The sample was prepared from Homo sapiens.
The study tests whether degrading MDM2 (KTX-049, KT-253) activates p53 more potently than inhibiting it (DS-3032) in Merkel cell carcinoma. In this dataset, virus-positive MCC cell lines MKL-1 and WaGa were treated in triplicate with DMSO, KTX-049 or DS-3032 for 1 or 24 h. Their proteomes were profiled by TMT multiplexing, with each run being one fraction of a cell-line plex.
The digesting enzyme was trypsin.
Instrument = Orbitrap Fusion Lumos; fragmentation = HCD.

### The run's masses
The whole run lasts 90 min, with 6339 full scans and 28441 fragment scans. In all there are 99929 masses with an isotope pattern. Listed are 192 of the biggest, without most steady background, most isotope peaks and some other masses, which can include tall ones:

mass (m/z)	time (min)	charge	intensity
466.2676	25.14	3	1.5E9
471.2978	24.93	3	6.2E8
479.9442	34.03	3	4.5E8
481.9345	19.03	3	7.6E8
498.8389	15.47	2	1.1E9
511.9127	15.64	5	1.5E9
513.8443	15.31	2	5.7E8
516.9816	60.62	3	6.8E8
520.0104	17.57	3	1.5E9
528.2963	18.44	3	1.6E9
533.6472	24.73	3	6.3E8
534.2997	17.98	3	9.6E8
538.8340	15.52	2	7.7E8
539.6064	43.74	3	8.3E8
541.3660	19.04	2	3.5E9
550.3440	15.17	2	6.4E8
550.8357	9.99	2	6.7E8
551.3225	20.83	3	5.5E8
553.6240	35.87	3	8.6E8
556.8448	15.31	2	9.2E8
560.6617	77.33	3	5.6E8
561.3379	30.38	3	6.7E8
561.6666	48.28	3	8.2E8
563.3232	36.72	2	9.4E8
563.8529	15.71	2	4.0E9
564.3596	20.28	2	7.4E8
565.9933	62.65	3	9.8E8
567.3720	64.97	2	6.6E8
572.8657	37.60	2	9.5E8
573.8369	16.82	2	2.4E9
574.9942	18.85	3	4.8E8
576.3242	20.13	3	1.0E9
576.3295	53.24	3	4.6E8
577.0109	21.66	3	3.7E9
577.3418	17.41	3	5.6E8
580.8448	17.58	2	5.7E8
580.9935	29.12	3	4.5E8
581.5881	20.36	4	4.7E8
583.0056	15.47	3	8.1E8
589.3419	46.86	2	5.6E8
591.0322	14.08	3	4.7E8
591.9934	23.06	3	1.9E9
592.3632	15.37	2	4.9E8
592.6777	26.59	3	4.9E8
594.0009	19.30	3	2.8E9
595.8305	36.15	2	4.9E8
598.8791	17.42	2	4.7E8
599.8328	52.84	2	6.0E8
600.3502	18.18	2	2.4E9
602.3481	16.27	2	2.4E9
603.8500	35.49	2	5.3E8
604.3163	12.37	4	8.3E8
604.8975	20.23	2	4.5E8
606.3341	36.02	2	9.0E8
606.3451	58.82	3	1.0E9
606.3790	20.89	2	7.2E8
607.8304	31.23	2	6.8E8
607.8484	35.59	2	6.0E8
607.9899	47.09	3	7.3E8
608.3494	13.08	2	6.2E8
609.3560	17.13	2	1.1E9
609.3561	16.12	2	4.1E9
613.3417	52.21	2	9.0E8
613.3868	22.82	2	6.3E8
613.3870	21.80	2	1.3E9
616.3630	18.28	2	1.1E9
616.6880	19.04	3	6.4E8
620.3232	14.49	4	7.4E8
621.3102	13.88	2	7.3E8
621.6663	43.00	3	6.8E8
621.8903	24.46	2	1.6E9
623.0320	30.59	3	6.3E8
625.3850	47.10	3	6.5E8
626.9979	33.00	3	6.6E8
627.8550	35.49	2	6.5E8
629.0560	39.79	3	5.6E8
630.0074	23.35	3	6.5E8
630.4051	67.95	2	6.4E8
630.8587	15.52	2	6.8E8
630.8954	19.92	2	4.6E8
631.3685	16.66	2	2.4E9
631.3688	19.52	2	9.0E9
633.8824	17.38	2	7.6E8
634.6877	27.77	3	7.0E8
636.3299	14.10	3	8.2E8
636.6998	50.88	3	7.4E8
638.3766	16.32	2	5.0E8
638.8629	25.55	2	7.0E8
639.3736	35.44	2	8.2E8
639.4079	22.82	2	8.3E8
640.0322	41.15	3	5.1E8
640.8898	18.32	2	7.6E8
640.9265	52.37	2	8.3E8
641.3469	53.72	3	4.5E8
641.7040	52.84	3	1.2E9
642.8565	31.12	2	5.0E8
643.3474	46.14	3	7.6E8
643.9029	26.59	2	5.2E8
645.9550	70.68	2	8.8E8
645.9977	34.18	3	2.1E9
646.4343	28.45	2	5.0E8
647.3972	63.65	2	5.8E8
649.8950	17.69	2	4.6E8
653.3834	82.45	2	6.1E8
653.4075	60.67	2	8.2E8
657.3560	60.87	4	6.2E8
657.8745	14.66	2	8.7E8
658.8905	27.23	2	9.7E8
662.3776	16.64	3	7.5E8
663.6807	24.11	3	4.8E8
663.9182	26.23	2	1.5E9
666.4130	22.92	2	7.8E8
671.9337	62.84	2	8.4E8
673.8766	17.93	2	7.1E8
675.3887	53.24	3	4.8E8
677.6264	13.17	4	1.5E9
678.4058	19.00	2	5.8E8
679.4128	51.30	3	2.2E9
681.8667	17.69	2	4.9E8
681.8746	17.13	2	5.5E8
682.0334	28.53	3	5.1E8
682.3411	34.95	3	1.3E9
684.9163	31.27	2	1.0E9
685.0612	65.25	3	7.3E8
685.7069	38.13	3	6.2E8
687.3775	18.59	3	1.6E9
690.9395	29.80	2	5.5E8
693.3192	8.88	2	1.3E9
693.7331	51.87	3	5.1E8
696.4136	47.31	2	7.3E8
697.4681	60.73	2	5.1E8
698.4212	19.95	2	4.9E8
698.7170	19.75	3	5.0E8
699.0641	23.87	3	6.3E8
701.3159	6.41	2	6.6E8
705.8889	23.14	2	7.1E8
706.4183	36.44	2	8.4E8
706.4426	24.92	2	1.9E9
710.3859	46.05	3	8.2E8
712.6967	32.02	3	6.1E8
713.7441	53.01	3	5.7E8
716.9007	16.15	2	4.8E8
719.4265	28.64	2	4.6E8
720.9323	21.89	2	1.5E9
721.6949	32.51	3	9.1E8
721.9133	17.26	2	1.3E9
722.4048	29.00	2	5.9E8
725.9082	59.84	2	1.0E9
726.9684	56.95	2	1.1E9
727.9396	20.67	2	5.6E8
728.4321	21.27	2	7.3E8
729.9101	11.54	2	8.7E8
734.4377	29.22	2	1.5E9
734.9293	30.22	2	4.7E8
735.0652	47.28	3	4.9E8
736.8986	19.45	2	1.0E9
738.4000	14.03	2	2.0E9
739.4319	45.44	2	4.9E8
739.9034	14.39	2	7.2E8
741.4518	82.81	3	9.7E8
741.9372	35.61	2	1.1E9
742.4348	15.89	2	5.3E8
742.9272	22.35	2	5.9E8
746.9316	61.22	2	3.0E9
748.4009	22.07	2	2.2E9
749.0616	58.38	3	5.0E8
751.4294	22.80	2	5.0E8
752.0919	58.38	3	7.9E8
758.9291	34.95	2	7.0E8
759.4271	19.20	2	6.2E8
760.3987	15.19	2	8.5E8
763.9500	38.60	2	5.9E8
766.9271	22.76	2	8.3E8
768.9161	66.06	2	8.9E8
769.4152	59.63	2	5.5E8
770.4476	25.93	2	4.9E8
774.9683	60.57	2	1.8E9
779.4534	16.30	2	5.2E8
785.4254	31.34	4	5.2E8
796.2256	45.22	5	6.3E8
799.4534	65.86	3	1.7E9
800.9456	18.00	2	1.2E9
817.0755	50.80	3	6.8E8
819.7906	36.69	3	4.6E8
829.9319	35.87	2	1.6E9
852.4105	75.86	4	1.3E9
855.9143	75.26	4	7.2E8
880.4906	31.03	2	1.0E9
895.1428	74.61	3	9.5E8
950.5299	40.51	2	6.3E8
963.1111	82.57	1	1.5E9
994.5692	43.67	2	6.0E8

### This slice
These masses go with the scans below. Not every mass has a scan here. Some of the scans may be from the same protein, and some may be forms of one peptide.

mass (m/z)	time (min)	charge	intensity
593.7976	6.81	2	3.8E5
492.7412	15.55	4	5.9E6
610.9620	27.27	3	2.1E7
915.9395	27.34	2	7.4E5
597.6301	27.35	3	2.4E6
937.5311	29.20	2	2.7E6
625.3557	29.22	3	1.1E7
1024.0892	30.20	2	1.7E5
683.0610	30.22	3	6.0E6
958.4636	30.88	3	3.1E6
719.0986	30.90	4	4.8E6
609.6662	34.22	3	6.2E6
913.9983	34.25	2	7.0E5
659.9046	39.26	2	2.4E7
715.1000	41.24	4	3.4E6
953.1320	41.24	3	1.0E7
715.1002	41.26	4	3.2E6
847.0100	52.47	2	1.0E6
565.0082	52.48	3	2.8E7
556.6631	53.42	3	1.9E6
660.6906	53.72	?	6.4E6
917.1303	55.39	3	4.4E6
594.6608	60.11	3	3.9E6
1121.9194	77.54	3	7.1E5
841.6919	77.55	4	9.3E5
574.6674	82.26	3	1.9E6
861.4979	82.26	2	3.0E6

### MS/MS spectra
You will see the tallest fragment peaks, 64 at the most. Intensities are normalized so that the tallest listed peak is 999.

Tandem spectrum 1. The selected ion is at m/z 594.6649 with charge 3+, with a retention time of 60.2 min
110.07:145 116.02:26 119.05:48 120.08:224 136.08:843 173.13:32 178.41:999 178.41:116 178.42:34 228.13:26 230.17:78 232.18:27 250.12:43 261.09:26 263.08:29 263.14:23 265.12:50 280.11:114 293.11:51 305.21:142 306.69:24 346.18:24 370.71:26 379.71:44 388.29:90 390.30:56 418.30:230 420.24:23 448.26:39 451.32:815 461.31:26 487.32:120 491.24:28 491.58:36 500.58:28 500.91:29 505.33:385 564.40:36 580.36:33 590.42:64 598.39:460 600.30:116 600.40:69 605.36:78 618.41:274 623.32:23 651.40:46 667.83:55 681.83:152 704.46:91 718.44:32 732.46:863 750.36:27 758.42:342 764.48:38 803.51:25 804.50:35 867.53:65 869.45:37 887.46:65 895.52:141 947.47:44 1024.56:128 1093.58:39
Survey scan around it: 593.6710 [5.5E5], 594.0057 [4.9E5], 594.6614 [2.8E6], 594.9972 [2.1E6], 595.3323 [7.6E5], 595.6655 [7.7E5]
Best hit: (+304.21)-LSLNYEC(+57.02)FK(+304.21)
Confidence: high
Source protein: E3 ubiquitin-protein ligase listerin (LTN1, O94822)
Annotation: 451.32 [y1], 598.39 [y2], 758.42 [y3], 379.71 [y3 2+], 887.46 [y4], 418.30 [b1], 505.33 [b2], 618.41 [b3], 732.46 [b4], 895.52 [b5], 1024.56 [b6], 869.45 [y4-H2O], 487.32 [b2-H2O], 600.40 [b3-H2O], 390.30 [a1], 590.42 [a3], 704.46 [a4], 867.53 [a5], 228.13 [int(LN)], 265.12 [int(YE-CO)], 293.11 [int(YE)], 120.08 [F immonium], 136.08 [Y immonium], 305.21 [intact tag]

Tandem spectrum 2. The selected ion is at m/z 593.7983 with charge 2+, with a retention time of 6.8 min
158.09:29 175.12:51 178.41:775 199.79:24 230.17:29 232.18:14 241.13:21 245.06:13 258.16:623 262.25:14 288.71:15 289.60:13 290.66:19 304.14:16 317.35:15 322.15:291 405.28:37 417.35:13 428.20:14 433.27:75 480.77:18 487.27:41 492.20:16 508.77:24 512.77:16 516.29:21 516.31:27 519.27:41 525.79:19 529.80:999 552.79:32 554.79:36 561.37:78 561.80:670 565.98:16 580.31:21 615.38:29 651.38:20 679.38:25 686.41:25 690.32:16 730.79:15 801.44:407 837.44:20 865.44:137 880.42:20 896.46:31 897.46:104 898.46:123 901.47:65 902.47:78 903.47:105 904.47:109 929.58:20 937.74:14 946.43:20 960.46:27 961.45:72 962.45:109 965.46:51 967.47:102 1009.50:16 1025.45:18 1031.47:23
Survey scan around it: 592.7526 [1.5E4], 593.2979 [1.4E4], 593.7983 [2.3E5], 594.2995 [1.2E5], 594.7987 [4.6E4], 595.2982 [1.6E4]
Best hit: (+304.21)-QM(+15.99)VADM(+15.99)R
Confidence: fairly high
Source protein: Histone-lysine N-methyltransferase SETD1A (SETD1A, O15047)
Annotation: 175.12 [y1], 322.15 [y2], 304.14 [y5 2+], 433.27 [b1], 580.31 [b2], 679.38 [b3], 865.44 [b5], 158.09 [y1-NH3], 258.16 [y2-CH4SO], 690.32 [y6-CH4SO], 516.31 [b2-CH4SO], 615.38 [b3-CH4SO], 686.41 [b4-CH4SO], 801.44 [b5-CH4SO], 405.28 [a1], 651.38 [a3], 837.44 [a5], 561.80 [prec-CH4SO 2+]

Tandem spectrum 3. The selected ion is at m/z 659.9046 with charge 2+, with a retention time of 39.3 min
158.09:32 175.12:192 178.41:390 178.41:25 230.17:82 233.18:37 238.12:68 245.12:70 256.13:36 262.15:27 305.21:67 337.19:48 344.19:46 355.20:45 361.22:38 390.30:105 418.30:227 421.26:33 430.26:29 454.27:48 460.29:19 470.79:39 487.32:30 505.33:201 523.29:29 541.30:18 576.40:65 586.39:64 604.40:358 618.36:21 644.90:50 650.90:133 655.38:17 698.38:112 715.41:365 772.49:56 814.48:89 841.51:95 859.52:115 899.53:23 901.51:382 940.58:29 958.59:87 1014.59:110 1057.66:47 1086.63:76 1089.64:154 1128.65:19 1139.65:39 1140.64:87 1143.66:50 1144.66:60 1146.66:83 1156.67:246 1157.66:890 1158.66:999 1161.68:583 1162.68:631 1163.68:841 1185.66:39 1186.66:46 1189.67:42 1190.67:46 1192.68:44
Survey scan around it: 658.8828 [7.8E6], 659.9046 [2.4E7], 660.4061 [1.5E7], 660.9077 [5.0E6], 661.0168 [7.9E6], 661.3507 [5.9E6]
Best hit: (+304.21)-LSVPASVVSR
Confidence: high
Source protein: Ankyrin repeat and KH domain-containing protein 1 (ANKHD1, Q8IWZ3)
Annotation: 175.12 [y1], 262.15 [y2], 361.22 [y3], 460.29 [y4], 618.36 [y6], 715.41 [y7], 814.48 [y8], 901.51 [y9], 418.30 [b1], 505.33 [b2], 604.40 [b3], 772.49 [b5], 859.52 [b6], 958.59 [b7], 1057.66 [b8], 158.09 [y1-NH3], 245.12 [y2-NH3], 344.19 [y3-NH3], 698.38 [y7-NH3], 487.32 [b2-H2O], 586.39 [b3-H2O], 841.51 [b6-H2O], 940.58 [b7-H2O], 390.30 [a1], 576.40 [a3], 650.90 [prec-H2O 2+], 238.12 [int(PAS-H2O)], 256.13 [int(PAS)], 355.20 [int(SVPA)], 454.27 [int(PASVV)], 541.30 [int(PASVVS)], 305.21 [intact tag]

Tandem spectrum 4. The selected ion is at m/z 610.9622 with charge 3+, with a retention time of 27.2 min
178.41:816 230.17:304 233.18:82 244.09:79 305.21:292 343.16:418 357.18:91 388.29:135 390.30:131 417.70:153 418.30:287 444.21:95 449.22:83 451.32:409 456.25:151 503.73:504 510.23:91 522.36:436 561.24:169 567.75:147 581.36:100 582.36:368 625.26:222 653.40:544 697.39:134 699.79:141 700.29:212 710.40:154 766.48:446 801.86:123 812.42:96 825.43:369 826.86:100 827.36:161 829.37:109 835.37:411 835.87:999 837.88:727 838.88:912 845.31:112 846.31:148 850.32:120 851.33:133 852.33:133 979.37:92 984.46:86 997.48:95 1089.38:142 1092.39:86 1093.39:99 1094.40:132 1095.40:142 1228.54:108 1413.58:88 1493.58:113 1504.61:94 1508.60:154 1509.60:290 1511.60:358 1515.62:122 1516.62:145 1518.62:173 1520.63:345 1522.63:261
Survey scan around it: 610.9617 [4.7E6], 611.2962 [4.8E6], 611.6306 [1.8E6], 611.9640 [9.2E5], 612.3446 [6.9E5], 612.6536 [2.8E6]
Best hit: (+304.21)-IYEDGDDDMK(+304.21) plus a sodium ion in place of a proton (+21.982 Da), site not determined
Confidence: fairly high
Source protein: Calcyclin-binding protein (CACYBP, Q9HB71)
Annotation: 451.32 [y1], 582.36 [y2], 697.39 [y3], 417.70 [y4 2+], 503.73 [y6 2+], 561.24 [y7 2+], 1413.58 [y9], 418.30 [b1], 581.36 [b2], 710.40 [b3], 825.43 [b4], 997.48 [b6], 390.30 [a1], 305.21 [intact tag]

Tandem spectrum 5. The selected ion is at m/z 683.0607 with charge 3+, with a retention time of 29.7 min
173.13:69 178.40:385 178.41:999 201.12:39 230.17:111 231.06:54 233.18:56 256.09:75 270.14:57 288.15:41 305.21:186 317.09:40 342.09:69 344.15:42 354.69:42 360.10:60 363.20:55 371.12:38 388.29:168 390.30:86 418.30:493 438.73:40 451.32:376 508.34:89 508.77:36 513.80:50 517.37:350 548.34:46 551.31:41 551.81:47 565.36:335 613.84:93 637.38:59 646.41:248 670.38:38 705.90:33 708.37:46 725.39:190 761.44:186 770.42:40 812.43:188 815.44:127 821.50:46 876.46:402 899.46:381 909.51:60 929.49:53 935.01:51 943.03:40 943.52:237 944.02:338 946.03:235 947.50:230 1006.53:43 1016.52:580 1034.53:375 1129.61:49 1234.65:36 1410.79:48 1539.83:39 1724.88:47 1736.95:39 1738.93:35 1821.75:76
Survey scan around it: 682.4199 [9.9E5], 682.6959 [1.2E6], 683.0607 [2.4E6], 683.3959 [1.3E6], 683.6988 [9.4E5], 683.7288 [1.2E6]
Best hit: (+304.21)-LPPREEAELAEGK(+304.21)
Confidence: high
Source protein: Histone-lysine N-methyltransferase SETD1A (SETD1A, O15047)
Annotation: 451.32 [y1], 508.34 [y2], 637.38 [y3], 821.50 [y5], 815.44 [y12 2+], 418.30 [b1], 513.80 [b6 2+], 613.84 [b8 2+], 670.38 [b9 2+], 1410.79 [b10], 705.90 [b10 2+], 1539.83 [b11], 770.42 [b11 2+], 390.30 [a1], 305.21 [intact tag]

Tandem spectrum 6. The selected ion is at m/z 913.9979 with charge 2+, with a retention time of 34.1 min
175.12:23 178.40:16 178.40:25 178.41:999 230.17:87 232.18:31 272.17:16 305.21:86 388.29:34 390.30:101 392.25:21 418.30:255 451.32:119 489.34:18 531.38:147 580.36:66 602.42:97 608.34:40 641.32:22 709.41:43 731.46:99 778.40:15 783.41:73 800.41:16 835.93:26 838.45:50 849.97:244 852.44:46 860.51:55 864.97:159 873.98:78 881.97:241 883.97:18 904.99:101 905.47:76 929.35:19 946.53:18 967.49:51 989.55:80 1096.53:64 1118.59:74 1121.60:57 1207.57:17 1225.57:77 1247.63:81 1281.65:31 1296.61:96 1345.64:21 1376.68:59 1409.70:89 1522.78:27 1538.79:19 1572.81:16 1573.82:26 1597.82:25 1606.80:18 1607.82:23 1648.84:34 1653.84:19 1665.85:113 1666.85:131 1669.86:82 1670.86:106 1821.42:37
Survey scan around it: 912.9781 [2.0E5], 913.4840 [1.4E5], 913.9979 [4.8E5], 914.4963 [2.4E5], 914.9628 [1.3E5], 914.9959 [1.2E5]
Best hit: (+304.21)-LLAEEEEEEK(+304.21)
Confidence: high
Source protein: E3 ubiquitin-protein ligase RNF168 (RNF168, Q8IYW5)
Annotation: 451.32 [y1], 580.36 [y2], 709.41 [y3], 838.45 [y4], 967.49 [y5], 1096.53 [y6], 1225.57 [y7], 1296.61 [y8], 1409.70 [y9], 418.30 [b1], 531.38 [b2], 602.42 [b3], 731.46 [b4], 860.51 [b5], 989.55 [b6], 1118.59 [b7], 1247.63 [b8], 1376.68 [b9], 1207.57 [y7-H2O], 390.30 [a1], 904.99 [prec-H2O 2+], 305.21 [intact tag]

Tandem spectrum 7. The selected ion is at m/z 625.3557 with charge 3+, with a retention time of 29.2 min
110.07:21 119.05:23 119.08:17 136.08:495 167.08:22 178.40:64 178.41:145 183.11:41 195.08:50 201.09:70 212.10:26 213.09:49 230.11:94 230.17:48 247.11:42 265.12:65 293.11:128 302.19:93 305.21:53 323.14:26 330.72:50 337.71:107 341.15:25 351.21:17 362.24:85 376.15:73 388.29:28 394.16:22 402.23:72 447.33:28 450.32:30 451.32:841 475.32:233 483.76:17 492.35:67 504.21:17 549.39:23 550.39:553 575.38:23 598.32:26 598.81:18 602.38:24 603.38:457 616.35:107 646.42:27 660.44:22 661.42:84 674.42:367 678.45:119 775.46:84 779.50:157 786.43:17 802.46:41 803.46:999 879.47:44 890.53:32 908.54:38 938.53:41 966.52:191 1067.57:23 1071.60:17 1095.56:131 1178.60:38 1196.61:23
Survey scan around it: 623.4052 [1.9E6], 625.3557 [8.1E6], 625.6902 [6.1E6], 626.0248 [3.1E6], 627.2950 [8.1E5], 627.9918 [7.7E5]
Best hit: (+304.21)-GLQAEYETQVK(+304.21)
Confidence: high
Source protein: Rho GTPase-activating protein 4 (ARHGAP4, P98171)
Annotation: 451.32 [y1], 550.39 [y2], 678.45 [y3], 779.50 [y4], 908.54 [y5], 1071.60 [y6], 362.24 [b1], 475.32 [b2], 603.38 [b3], 674.42 [b4], 803.46 [b5], 966.52 [b6], 1095.56 [b7], 1196.61 [b8], 660.44 [y3-H2O], 661.42 [y3-NH3], 890.53 [y5-H2O], 786.43 [b5-NH3], 1178.60 [b8-H2O], 447.33 [a2], 575.38 [a3], 646.42 [a4], 775.46 [a5], 938.53 [a6], 1067.57 [a7], 201.09 [int(AE)], 212.10 [int(TQ-H2O)], 230.11 [int(TQ)], 265.12 [int(EY-CO)], 293.11 [int(EY)], 376.15 [int(YET-H2O)], 394.16 [int(YET)], 136.08 [Y immonium], 305.21 [intact tag]

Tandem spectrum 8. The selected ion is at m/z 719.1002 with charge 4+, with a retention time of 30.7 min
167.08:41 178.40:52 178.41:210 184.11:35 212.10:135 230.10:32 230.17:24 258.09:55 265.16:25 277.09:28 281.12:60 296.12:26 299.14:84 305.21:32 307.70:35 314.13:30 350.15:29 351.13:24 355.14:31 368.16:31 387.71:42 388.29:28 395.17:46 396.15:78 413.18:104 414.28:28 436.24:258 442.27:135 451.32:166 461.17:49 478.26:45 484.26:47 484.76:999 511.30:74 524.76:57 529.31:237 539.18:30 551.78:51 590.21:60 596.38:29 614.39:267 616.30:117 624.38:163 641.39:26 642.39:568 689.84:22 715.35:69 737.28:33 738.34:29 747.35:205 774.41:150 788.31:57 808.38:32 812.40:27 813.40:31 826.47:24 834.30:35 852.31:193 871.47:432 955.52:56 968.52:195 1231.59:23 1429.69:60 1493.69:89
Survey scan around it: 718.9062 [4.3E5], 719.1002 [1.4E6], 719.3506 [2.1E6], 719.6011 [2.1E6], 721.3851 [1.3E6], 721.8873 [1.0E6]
Best hit: (+304.21)-HSIPSEM(+15.99)EFDPNSNPPC(+57.02)YK(+304.21)
Confidence: high
Source protein: DNA-directed RNA polymerase II subunit RPB7 (POLR2G, P62487)
Annotation: 451.32 [y1], 614.39 [y2], 774.41 [y3], 387.71 [y3 2+], 871.47 [y4], 436.24 [y4 2+], 968.52 [y5], 484.76 [y5 2+], 442.27 [b1], 529.31 [b2], 265.16 [b2 2+], 642.39 [b3], 826.47 [b5], 955.52 [b6], 478.26 [b6 2+], 551.78 [b7 2+], 1231.59 [b8], 616.30 [b8 2+], 689.84 [b9 2+], 1493.69 [b10], 747.35 [b10 2+], 511.30 [b2-H2O], 624.38 [b3-H2O], 1429.69 [b10-CH4SO], 738.34 [b10-H2O 2+], 414.28 [a1], 184.11 [int(PN-CO)], 212.10 [int(PN)], 230.10 [int(PC(+57.02)-CO)], 258.09 [int(PC(+57.02))], 277.09 [int(EM(+15.99))], 281.12 [int(PNS-H2O)], 296.12 [int(PSE-H2O)], 299.14 [int(PNS)], 314.13 [int(PSE)], 355.14 [int(PPC(+57.02))], 413.18 [int(PNSN)], 461.17 [int(PSEM(+15.99))], 539.18 [int(M(+15.99)EFD)], 590.21 [int(PSEM(+15.99)E)], 737.28 [int(PSEM(+15.99)EF)], 305.21 [intact tag]

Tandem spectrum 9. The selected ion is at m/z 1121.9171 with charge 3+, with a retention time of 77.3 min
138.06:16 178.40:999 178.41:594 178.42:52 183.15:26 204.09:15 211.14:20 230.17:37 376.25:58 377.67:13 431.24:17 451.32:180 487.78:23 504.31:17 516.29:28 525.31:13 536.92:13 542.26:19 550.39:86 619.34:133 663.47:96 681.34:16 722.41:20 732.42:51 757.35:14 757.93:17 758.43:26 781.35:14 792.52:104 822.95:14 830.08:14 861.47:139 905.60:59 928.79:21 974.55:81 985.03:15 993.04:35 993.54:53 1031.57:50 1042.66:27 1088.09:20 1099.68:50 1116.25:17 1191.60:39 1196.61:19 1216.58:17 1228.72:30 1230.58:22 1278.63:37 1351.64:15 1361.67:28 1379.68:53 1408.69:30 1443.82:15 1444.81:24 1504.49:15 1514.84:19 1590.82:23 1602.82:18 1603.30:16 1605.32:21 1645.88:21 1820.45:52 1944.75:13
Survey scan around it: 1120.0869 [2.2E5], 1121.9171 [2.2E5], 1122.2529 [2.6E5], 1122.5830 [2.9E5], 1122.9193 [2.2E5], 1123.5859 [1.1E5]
Best hit: (+304.21)-AGADIELGC(+57.02)STPLMEASQEGHLELVK(+304.21)
Confidence: high
Source protein: Ankyrin repeat and KH domain-containing protein 1 (ANKHD1, Q8IWZ3)
Annotation: 451.32 [y1], 550.39 [y2], 663.47 [y3], 792.52 [y4], 905.60 [y5], 1042.66 [y6], 1099.68 [y7], 1228.72 [y8], 1443.82 [y10], 722.41 [y10 2+], 1514.84 [y11], 757.93 [y11 2+], 993.04 [y15 2+], 376.25 [b1], 504.31 [b3], 619.34 [b4], 732.42 [b5], 861.47 [b6], 974.55 [b7], 1031.57 [b8], 1191.60 [b9], 1278.63 [b10], 1379.68 [b11], 1361.67 [b11-H2O], 1116.25 [prec-NH3 3+], 542.26 [int(PLMEA)], 758.43 [y11 2+ 13C], 993.54 [y15 2+ 13C], 1444.81 [y10 13C]

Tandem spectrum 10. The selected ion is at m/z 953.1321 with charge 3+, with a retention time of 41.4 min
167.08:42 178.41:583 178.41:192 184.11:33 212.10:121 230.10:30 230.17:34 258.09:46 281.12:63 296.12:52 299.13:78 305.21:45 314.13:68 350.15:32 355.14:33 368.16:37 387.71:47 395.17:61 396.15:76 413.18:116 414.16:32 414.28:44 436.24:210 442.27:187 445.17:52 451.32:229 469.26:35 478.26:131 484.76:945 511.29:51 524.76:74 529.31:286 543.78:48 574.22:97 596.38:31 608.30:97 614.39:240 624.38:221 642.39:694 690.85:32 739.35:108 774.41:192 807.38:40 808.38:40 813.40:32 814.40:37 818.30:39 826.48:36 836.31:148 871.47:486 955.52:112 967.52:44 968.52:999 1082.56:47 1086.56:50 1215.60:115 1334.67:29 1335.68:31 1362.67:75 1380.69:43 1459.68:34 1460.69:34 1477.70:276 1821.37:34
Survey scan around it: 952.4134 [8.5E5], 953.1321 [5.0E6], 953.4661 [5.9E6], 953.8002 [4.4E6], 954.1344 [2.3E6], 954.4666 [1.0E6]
Against scan 8, the neutral mass is about 16.00 Da lighter. Shared peaks include scan 8's y1, y2, y3, y3 2+, y4, y4 2+, y5 and y5 2+. Shifted by that mass, divided by the ion's charge: that scan's b7 2+ to 543.78, b8 to 1215.60, b8 2+ to 608.30, b10 to 1477.70, b10 2+ to 739.35.
Best hit: (+304.21)-HSIPSEMEFDPNSNPPC(+57.02)YK(+304.21)
Confidence: high
Source protein: DNA-directed RNA polymerase II subunit RPB7 (POLR2G, P62487)
Annotation: 451.32 [y1], 614.39 [y2], 774.41 [y3], 387.71 [y3 2+], 871.47 [y4], 436.24 [y4 2+], 968.52 [y5], 484.76 [y5 2+], 1082.56 [y6], 1380.69 [y9], 690.85 [y9 2+], 442.27 [b1], 529.31 [b2], 642.39 [b3], 826.48 [b5], 955.52 [b6], 478.26 [b6 2+], 1086.56 [b7], 543.78 [b7 2+], 1215.60 [b8], 608.30 [b8 2+], 1362.67 [b9], 1477.70 [b10], 739.35 [b10 2+], 511.29 [b2-H2O], 624.38 [b3-H2O], 469.26 [b6-H2O 2+], 1459.68 [b10-H2O], 414.28 [a1], 1334.67 [a9], 184.11 [int(PN-CO)], 212.10 [int(PN)], 230.10 [int(PC(+57.02)-CO)], 258.09 [int(PC(+57.02))], 281.12 [int(PNS-H2O)], 296.12 [int(PSE-H2O)], 299.13 [int(PNS)], 314.13 [int(PSE)], 355.14 [int(PPC(+57.02))], 413.18 [int(PNSN)], 414.16 [int(DPNS)], 445.17 [int(PSEM)], 574.22 [int(PSEME)], 305.21 [intact tag], 1335.68 [a9 13C], 1460.69 [b10-H2O 13C]

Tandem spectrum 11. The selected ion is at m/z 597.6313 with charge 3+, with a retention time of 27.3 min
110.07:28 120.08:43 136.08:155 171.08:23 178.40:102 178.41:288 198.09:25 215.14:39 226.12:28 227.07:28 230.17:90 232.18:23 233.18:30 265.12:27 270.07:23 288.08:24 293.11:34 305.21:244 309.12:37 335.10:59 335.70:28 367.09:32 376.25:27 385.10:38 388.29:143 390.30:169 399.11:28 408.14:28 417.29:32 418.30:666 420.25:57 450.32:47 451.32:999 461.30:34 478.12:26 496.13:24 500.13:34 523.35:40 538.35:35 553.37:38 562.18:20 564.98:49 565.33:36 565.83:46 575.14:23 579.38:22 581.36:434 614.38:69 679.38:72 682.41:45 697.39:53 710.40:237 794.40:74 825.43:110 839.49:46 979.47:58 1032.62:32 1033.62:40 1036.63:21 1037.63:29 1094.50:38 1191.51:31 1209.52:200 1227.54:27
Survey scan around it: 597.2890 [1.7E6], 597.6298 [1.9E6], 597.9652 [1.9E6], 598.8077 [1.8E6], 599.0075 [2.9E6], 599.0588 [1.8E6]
Against scan 4, this peptide measures about 39.99 Da lighter. Shared peaks include scan 4's b1, b2, b3, b4, y1 and y3.
Best hit: (+304.21)-IYEDGD(-18.01)DDMK(+304.21)
Confidence: low
Other contenders: (+304.21)-IYEDGDD(-18.01)DMK(+304.21), very low
Localization is not certain.
Source protein: Calcyclin-binding protein (CACYBP, Q9HB71)
Annotation (top candidate): 451.32 [y1], 697.39 [y3], 418.30 [b1], 581.36 [b2], 710.40 [b3], 825.43 [b4], 979.47 [b6], 1094.50 [b7], 1209.52 [b8], 565.33 [y2-NH3], 679.38 [y3-H2O], 794.40 [y4-H2O], 1191.51 [b8-H2O], 390.30 [a1], 553.37 [a2], 682.41 [a3], 265.12 [int(YE-CO)], 270.07 [int(DGD(-18.01))], 293.11 [int(YE)], 385.10 [int(DGD(-18.01)D)], 399.11 [int(EDGD(-18.01))], 408.14 [int(YED)], 136.08 [Y immonium], 305.21 [intact tag]

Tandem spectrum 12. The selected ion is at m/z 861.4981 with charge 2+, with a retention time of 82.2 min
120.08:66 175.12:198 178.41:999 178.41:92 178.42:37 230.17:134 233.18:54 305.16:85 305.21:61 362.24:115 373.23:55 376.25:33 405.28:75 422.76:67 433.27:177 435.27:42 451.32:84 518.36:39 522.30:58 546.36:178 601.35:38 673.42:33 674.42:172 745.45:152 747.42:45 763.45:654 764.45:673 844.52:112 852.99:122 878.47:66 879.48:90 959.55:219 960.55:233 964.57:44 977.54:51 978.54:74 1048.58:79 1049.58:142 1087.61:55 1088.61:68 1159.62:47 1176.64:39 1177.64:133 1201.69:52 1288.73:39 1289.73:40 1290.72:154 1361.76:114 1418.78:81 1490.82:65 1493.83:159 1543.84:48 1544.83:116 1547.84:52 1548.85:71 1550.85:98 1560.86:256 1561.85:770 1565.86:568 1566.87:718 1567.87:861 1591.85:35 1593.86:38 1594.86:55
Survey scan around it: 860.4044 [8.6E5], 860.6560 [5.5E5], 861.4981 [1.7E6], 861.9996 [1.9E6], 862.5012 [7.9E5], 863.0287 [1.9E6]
Best hit: (+304.21)-GALQAVDQLSLFR
Confidence: high
Source protein: 2-hydroxyacyl-CoA lyase 2 (ILVBL, A1L0T0)
Annotation: 175.12 [y1], 435.27 [y3], 522.30 [y4], 763.45 [y6], 878.47 [y7], 977.54 [y8], 1048.58 [y9], 1176.64 [y10], 1289.73 [y11], 362.24 [b1], 433.27 [b2], 546.36 [b3], 674.42 [b4], 745.45 [b5], 844.52 [b6], 959.55 [b7], 1087.61 [b8], 305.16 [y2-NH3], 1159.62 [y10-NH3], 405.28 [a2], 518.36 [a3], 120.08 [F immonium], 305.21 [intact tag], 960.55 [b7 13C], 1088.61 [b8 13C]

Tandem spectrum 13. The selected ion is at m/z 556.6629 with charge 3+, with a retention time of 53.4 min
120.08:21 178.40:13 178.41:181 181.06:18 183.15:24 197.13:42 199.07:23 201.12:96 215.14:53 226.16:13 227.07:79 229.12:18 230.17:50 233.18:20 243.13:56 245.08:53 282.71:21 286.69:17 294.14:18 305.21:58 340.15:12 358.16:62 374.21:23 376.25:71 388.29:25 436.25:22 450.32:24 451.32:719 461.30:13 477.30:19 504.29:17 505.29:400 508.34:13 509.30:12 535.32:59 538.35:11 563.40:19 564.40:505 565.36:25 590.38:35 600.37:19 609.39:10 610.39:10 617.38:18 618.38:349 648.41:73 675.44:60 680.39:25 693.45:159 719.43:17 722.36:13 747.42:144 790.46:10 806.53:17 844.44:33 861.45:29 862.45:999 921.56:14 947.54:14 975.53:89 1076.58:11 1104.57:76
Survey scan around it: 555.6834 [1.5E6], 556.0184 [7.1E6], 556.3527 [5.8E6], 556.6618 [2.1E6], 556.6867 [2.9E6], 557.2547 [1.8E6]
Best hit: (+304.21)-AEIEDLELK(+304.21)
Confidence: high
Source protein: Transcription factor E2F5 (E2F5, Q15329)
Annotation: 451.32 [y1], 226.16 [y1 2+], 564.40 [y2], 282.71 [y2 2+], 693.45 [y3], 806.53 [y4], 921.56 [y5], 376.25 [b1], 505.29 [b2], 618.38 [b3], 747.42 [b4], 862.45 [b5], 975.53 [b6], 1104.57 [b7], 675.44 [y3-H2O], 600.37 [b3-H2O], 844.44 [b5-H2O], 477.30 [a2], 590.38 [a3], 719.43 [a4], 947.54 [a6], 1076.58 [a7], 201.12 [int(DL-CO)], 215.14 [int(EI-CO)], 227.07 [int(ED-H2O)], 229.12 [int(DL)], 243.13 [int(EI)], 245.08 [int(ED)], 340.15 [int(IED-H2O)], 358.16 [int(IED)], 305.21 [intact tag]

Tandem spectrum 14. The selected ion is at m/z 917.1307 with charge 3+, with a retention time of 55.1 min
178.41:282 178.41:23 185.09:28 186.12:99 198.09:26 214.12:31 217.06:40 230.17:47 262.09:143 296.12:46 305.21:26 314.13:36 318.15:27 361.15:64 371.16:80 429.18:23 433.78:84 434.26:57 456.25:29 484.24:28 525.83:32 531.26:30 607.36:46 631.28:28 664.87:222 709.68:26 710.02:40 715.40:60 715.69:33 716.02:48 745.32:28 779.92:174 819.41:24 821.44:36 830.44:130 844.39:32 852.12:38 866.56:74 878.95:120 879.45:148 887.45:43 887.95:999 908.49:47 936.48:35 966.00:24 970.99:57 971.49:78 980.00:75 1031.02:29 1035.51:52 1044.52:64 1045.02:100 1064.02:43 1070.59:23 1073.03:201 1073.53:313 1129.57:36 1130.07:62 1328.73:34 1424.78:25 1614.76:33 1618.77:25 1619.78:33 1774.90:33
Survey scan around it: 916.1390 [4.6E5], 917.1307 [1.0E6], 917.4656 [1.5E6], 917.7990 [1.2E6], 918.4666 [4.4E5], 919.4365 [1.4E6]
Best hit: (+304.21)-EK(+304.21)PSYDTETDPSEGLM(+15.99)NVL
Confidence: high
Source protein: Calcyclin-binding protein (CACYBP, Q9HB71)
Annotation: 434.26 [b1], 866.56 [b2], 433.78 [b2 2+], 525.83 [b4 2+], 607.36 [b5 2+], 1328.73 [b6], 664.87 [b6 2+], 715.40 [b7 2+], 779.92 [b8 2+], 830.44 [b9 2+], 1774.90 [b10], 887.95 [b10 2+], 936.48 [b11 2+], 980.00 [b12 2+], 1044.52 [b13 2+], 1073.03 [b14 2+], 1129.57 [b15 2+], 821.44 [b9-H2O 2+], 878.95 [b10-H2O 2+], 970.99 [b12-H2O 2+], 971.49 [b12-NH3 2+], 1035.51 [b13-H2O 2+], 1064.02 [b14-H2O 2+], 185.09 [int(PS)], 186.12 [int(NV-CO)], 214.12 [int(NV)], 262.09 [int(M(+15.99)N)], 296.12 [int(TDP-H2O)], 314.13 [int(TDP)], 318.15 [int(GLM(+15.99))], 361.15 [int(M(+15.99)NV)], 371.16 [int(PSEG)], 484.24 [int(PSEGL)], 631.28 [int(PSEGLM(+15.99))], 305.21 [intact tag], 879.45 [b10-H2O 2+ 13C], 1045.02 [b13 2+ 13C], 1073.53 [b14 2+ 13C], 1130.07 [b15 2+ 13C]

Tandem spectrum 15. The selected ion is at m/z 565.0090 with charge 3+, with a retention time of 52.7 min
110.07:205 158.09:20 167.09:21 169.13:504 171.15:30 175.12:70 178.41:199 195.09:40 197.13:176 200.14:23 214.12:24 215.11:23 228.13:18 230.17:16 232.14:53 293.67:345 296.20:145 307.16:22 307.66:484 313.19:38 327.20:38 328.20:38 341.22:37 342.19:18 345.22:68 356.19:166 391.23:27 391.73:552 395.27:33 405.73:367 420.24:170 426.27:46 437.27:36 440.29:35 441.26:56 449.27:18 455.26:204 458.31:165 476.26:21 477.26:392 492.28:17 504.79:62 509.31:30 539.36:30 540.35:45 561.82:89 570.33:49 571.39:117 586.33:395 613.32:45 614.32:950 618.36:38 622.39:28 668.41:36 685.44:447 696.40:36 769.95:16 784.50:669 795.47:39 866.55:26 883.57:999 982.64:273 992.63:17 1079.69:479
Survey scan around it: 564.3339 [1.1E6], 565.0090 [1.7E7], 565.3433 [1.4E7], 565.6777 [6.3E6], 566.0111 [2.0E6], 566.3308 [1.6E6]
Best hit: (+304.21)-DGHPVVVNILIGR
Confidence: high
Source protein: 2-hydroxyacyl-CoA lyase 2 (ILVBL, A1L0T0)
Annotation: 175.12 [y1], 232.14 [y2], 345.22 [y3], 458.31 [y4], 571.39 [y5], 685.44 [y6], 784.50 [y7], 883.57 [y8], 982.64 [y9], 1079.69 [y10], 540.35 [y10 2+], 420.24 [b1], 477.26 [b2], 614.32 [b3], 307.66 [b3 2+], 356.19 [b4 2+], 405.73 [b5 2+], 455.26 [b6 2+], 504.79 [b7 2+], 561.82 [b8 2+], 618.36 [b9 2+], 158.09 [y1-NH3], 215.11 [y2-NH3], 328.20 [y3-NH3], 668.41 [y6-NH3], 866.55 [y8-NH3], 449.27 [a2], 586.33 [a3], 167.09 [int(GH-CO)], 169.13 [int(PV-CO)], 195.09 [int(GH)], 197.13 [int(PV)], 200.14 [int(NI-CO)], 214.12 [int(VN)], 228.13 [int(NI)], 296.20 [int(PVV)], 313.19 [int(VVN)], 327.20 [int(VNI)], 341.22 [int(NIL)], 395.27 [int(PVVV)], 426.27 [int(VVNI)], 440.29 [int(VNIL)], 509.31 [int(PVVVN)], 622.39 [int(PVVVNI)], 110.07 [H immonium]

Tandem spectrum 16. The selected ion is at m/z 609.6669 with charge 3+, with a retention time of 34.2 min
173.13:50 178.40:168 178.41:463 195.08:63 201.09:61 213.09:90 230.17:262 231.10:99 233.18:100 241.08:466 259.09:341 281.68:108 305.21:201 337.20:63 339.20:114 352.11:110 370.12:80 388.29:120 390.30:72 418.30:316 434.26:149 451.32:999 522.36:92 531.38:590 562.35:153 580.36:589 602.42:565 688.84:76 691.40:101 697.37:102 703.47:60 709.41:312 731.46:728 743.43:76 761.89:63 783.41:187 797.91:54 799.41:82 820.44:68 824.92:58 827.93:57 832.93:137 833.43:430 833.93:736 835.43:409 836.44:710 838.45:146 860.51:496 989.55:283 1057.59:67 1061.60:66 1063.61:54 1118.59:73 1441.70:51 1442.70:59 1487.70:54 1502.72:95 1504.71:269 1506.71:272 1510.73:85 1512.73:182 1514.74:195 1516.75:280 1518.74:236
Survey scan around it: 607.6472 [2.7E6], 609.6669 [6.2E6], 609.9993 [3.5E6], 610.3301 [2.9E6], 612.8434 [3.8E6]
Same neutral mass as scan 6, at another charge and at about the same time. The peaks in common include that scan's b4, b5, b6, b7, y1, y2, y3 and y4.
Best hit: (+304.21)-LLAEEEEEEK(+304.21)
Confidence: high
Source protein: E3 ubiquitin-protein ligase RNF168 (RNF168, Q8IYW5)
Annotation: 451.32 [y1], 580.36 [y2], 709.41 [y3], 838.45 [y4], 418.30 [b1], 531.38 [b2], 602.42 [b3], 731.46 [b4], 860.51 [b5], 989.55 [b6], 1118.59 [b7], 562.35 [y2-H2O], 281.68 [y2-H2O 2+], 691.40 [y3-H2O], 820.44 [y4-H2O], 390.30 [a1], 703.47 [a4], 201.09 [int(AE)], 231.10 [int(EE-CO)], 241.08 [int(EE-H2O)], 259.09 [int(EE)], 305.21 [intact tag]

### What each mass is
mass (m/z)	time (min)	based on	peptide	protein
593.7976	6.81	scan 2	(+304.21)-QM(+15.99)VADM(+15.99)R	SETD1A
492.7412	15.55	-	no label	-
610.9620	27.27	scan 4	(+304.21)-IYEDGDDDMK(+304.21) with a sodium ion in place of a proton (+21.982 Da) (unlocalised)	CACYBP
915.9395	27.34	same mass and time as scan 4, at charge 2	(+304.21)-IYEDGDDDMK(+304.21), carrying a sodium ion in place of a proton (+21.982 Da) at an undetermined site	CACYBP
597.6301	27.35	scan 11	(+304.21)-IYEDGD(-18.01)DDMK(+304.21) (site uncertain)	CACYBP
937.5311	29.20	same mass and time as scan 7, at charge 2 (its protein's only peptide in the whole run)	(+304.21)-GLQAEYETQVK(+304.21)	ARHGAP4 (rests on one peptide)
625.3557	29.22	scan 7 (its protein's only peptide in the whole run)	(+304.21)-GLQAEYETQVK(+304.21)	ARHGAP4 (rests on one peptide)
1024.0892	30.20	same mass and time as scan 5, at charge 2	(+304.21)-LPPREEAELAEGK(+304.21)	SETD1A
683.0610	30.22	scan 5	(+304.21)-LPPREEAELAEGK(+304.21)	SETD1A
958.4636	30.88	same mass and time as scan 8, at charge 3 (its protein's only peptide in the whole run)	(+304.21)-HSIPSEM(+15.99)EFDPNSNPPC(+57.02)YK(+304.21)	POLR2G (rests on one peptide)
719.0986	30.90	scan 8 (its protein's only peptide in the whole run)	(+304.21)-HSIPSEM(+15.99)EFDPNSNPPC(+57.02)YK(+304.21)	POLR2G (rests on one peptide)
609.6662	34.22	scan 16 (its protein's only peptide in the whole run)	(+304.21)-LLAEEEEEEK(+304.21)	RNF168 (rests on one peptide)
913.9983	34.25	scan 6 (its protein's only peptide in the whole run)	(+304.21)-LLAEEEEEEK(+304.21)	RNF168 (rests on one peptide)
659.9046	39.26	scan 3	(+304.21)-LSVPASVVSR	ANKHD1
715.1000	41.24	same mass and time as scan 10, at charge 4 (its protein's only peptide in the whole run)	(+304.21)-HSIPSEMEFDPNSNPPC(+57.02)YK(+304.21)	POLR2G (rests on one peptide)
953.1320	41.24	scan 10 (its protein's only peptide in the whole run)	(+304.21)-HSIPSEMEFDPNSNPPC(+57.02)YK(+304.21)	POLR2G (rests on one peptide)
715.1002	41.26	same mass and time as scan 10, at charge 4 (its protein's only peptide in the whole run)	(+304.21)-HSIPSEMEFDPNSNPPC(+57.02)YK(+304.21)	POLR2G (rests on one peptide)
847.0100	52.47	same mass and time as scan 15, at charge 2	(+304.21)-DGHPVVVNILIGR	ILVBL
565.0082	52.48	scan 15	(+304.21)-DGHPVVVNILIGR	ILVBL
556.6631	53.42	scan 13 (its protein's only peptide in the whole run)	(+304.21)-AEIEDLELK(+304.21)	E2F5 (rests on one peptide)
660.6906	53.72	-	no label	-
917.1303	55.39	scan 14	(+304.21)-EK(+304.21)PSYDTETDPSEGLM(+15.99)NVL	CACYBP
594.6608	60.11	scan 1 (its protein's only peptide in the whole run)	(+304.21)-LSLNYEC(+57.02)FK(+304.21)	LTN1 (rests on one peptide)
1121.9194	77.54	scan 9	(+304.21)-AGADIELGC(+57.02)STPLMEASQEGHLELVK(+304.21)	ANKHD1
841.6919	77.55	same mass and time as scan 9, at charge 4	(+304.21)-AGADIELGC(+57.02)STPLMEASQEGHLELVK(+304.21)	ANKHD1
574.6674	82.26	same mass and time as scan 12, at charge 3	(+304.21)-GALQAVDQLSLFR	ILVBL
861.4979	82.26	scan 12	(+304.21)-GALQAVDQLSLFR	ILVBL

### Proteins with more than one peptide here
- Scans 2 and 5: 2 peptides of Histone-lysine N-methyltransferase SETD1A (SETD1A, O15047). These scans cover residues 771-783 and 1604-1610 of its 1707 residues.
- Scans 3 and 9: 2 peptides of Ankyrin repeat and KH domain-containing protein 1 (ANKHD1, Q8IWZ3). These scans cover residues 527-552 and 1700-1709 of its 2542 residues.
- Scans 4, 11 and 14: 2 peptides of Calcyclin-binding protein (CACYBP, Q9HB71). These scans cover residues 177-195 and 198-207 of its 228 residues.
- Scans 12 and 15: 2 peptides of 2-hydroxyacyl-CoA lyase 2 (ILVBL, A1L0T0). These scans cover residues 158-170 and 610-622 of its 632 residues.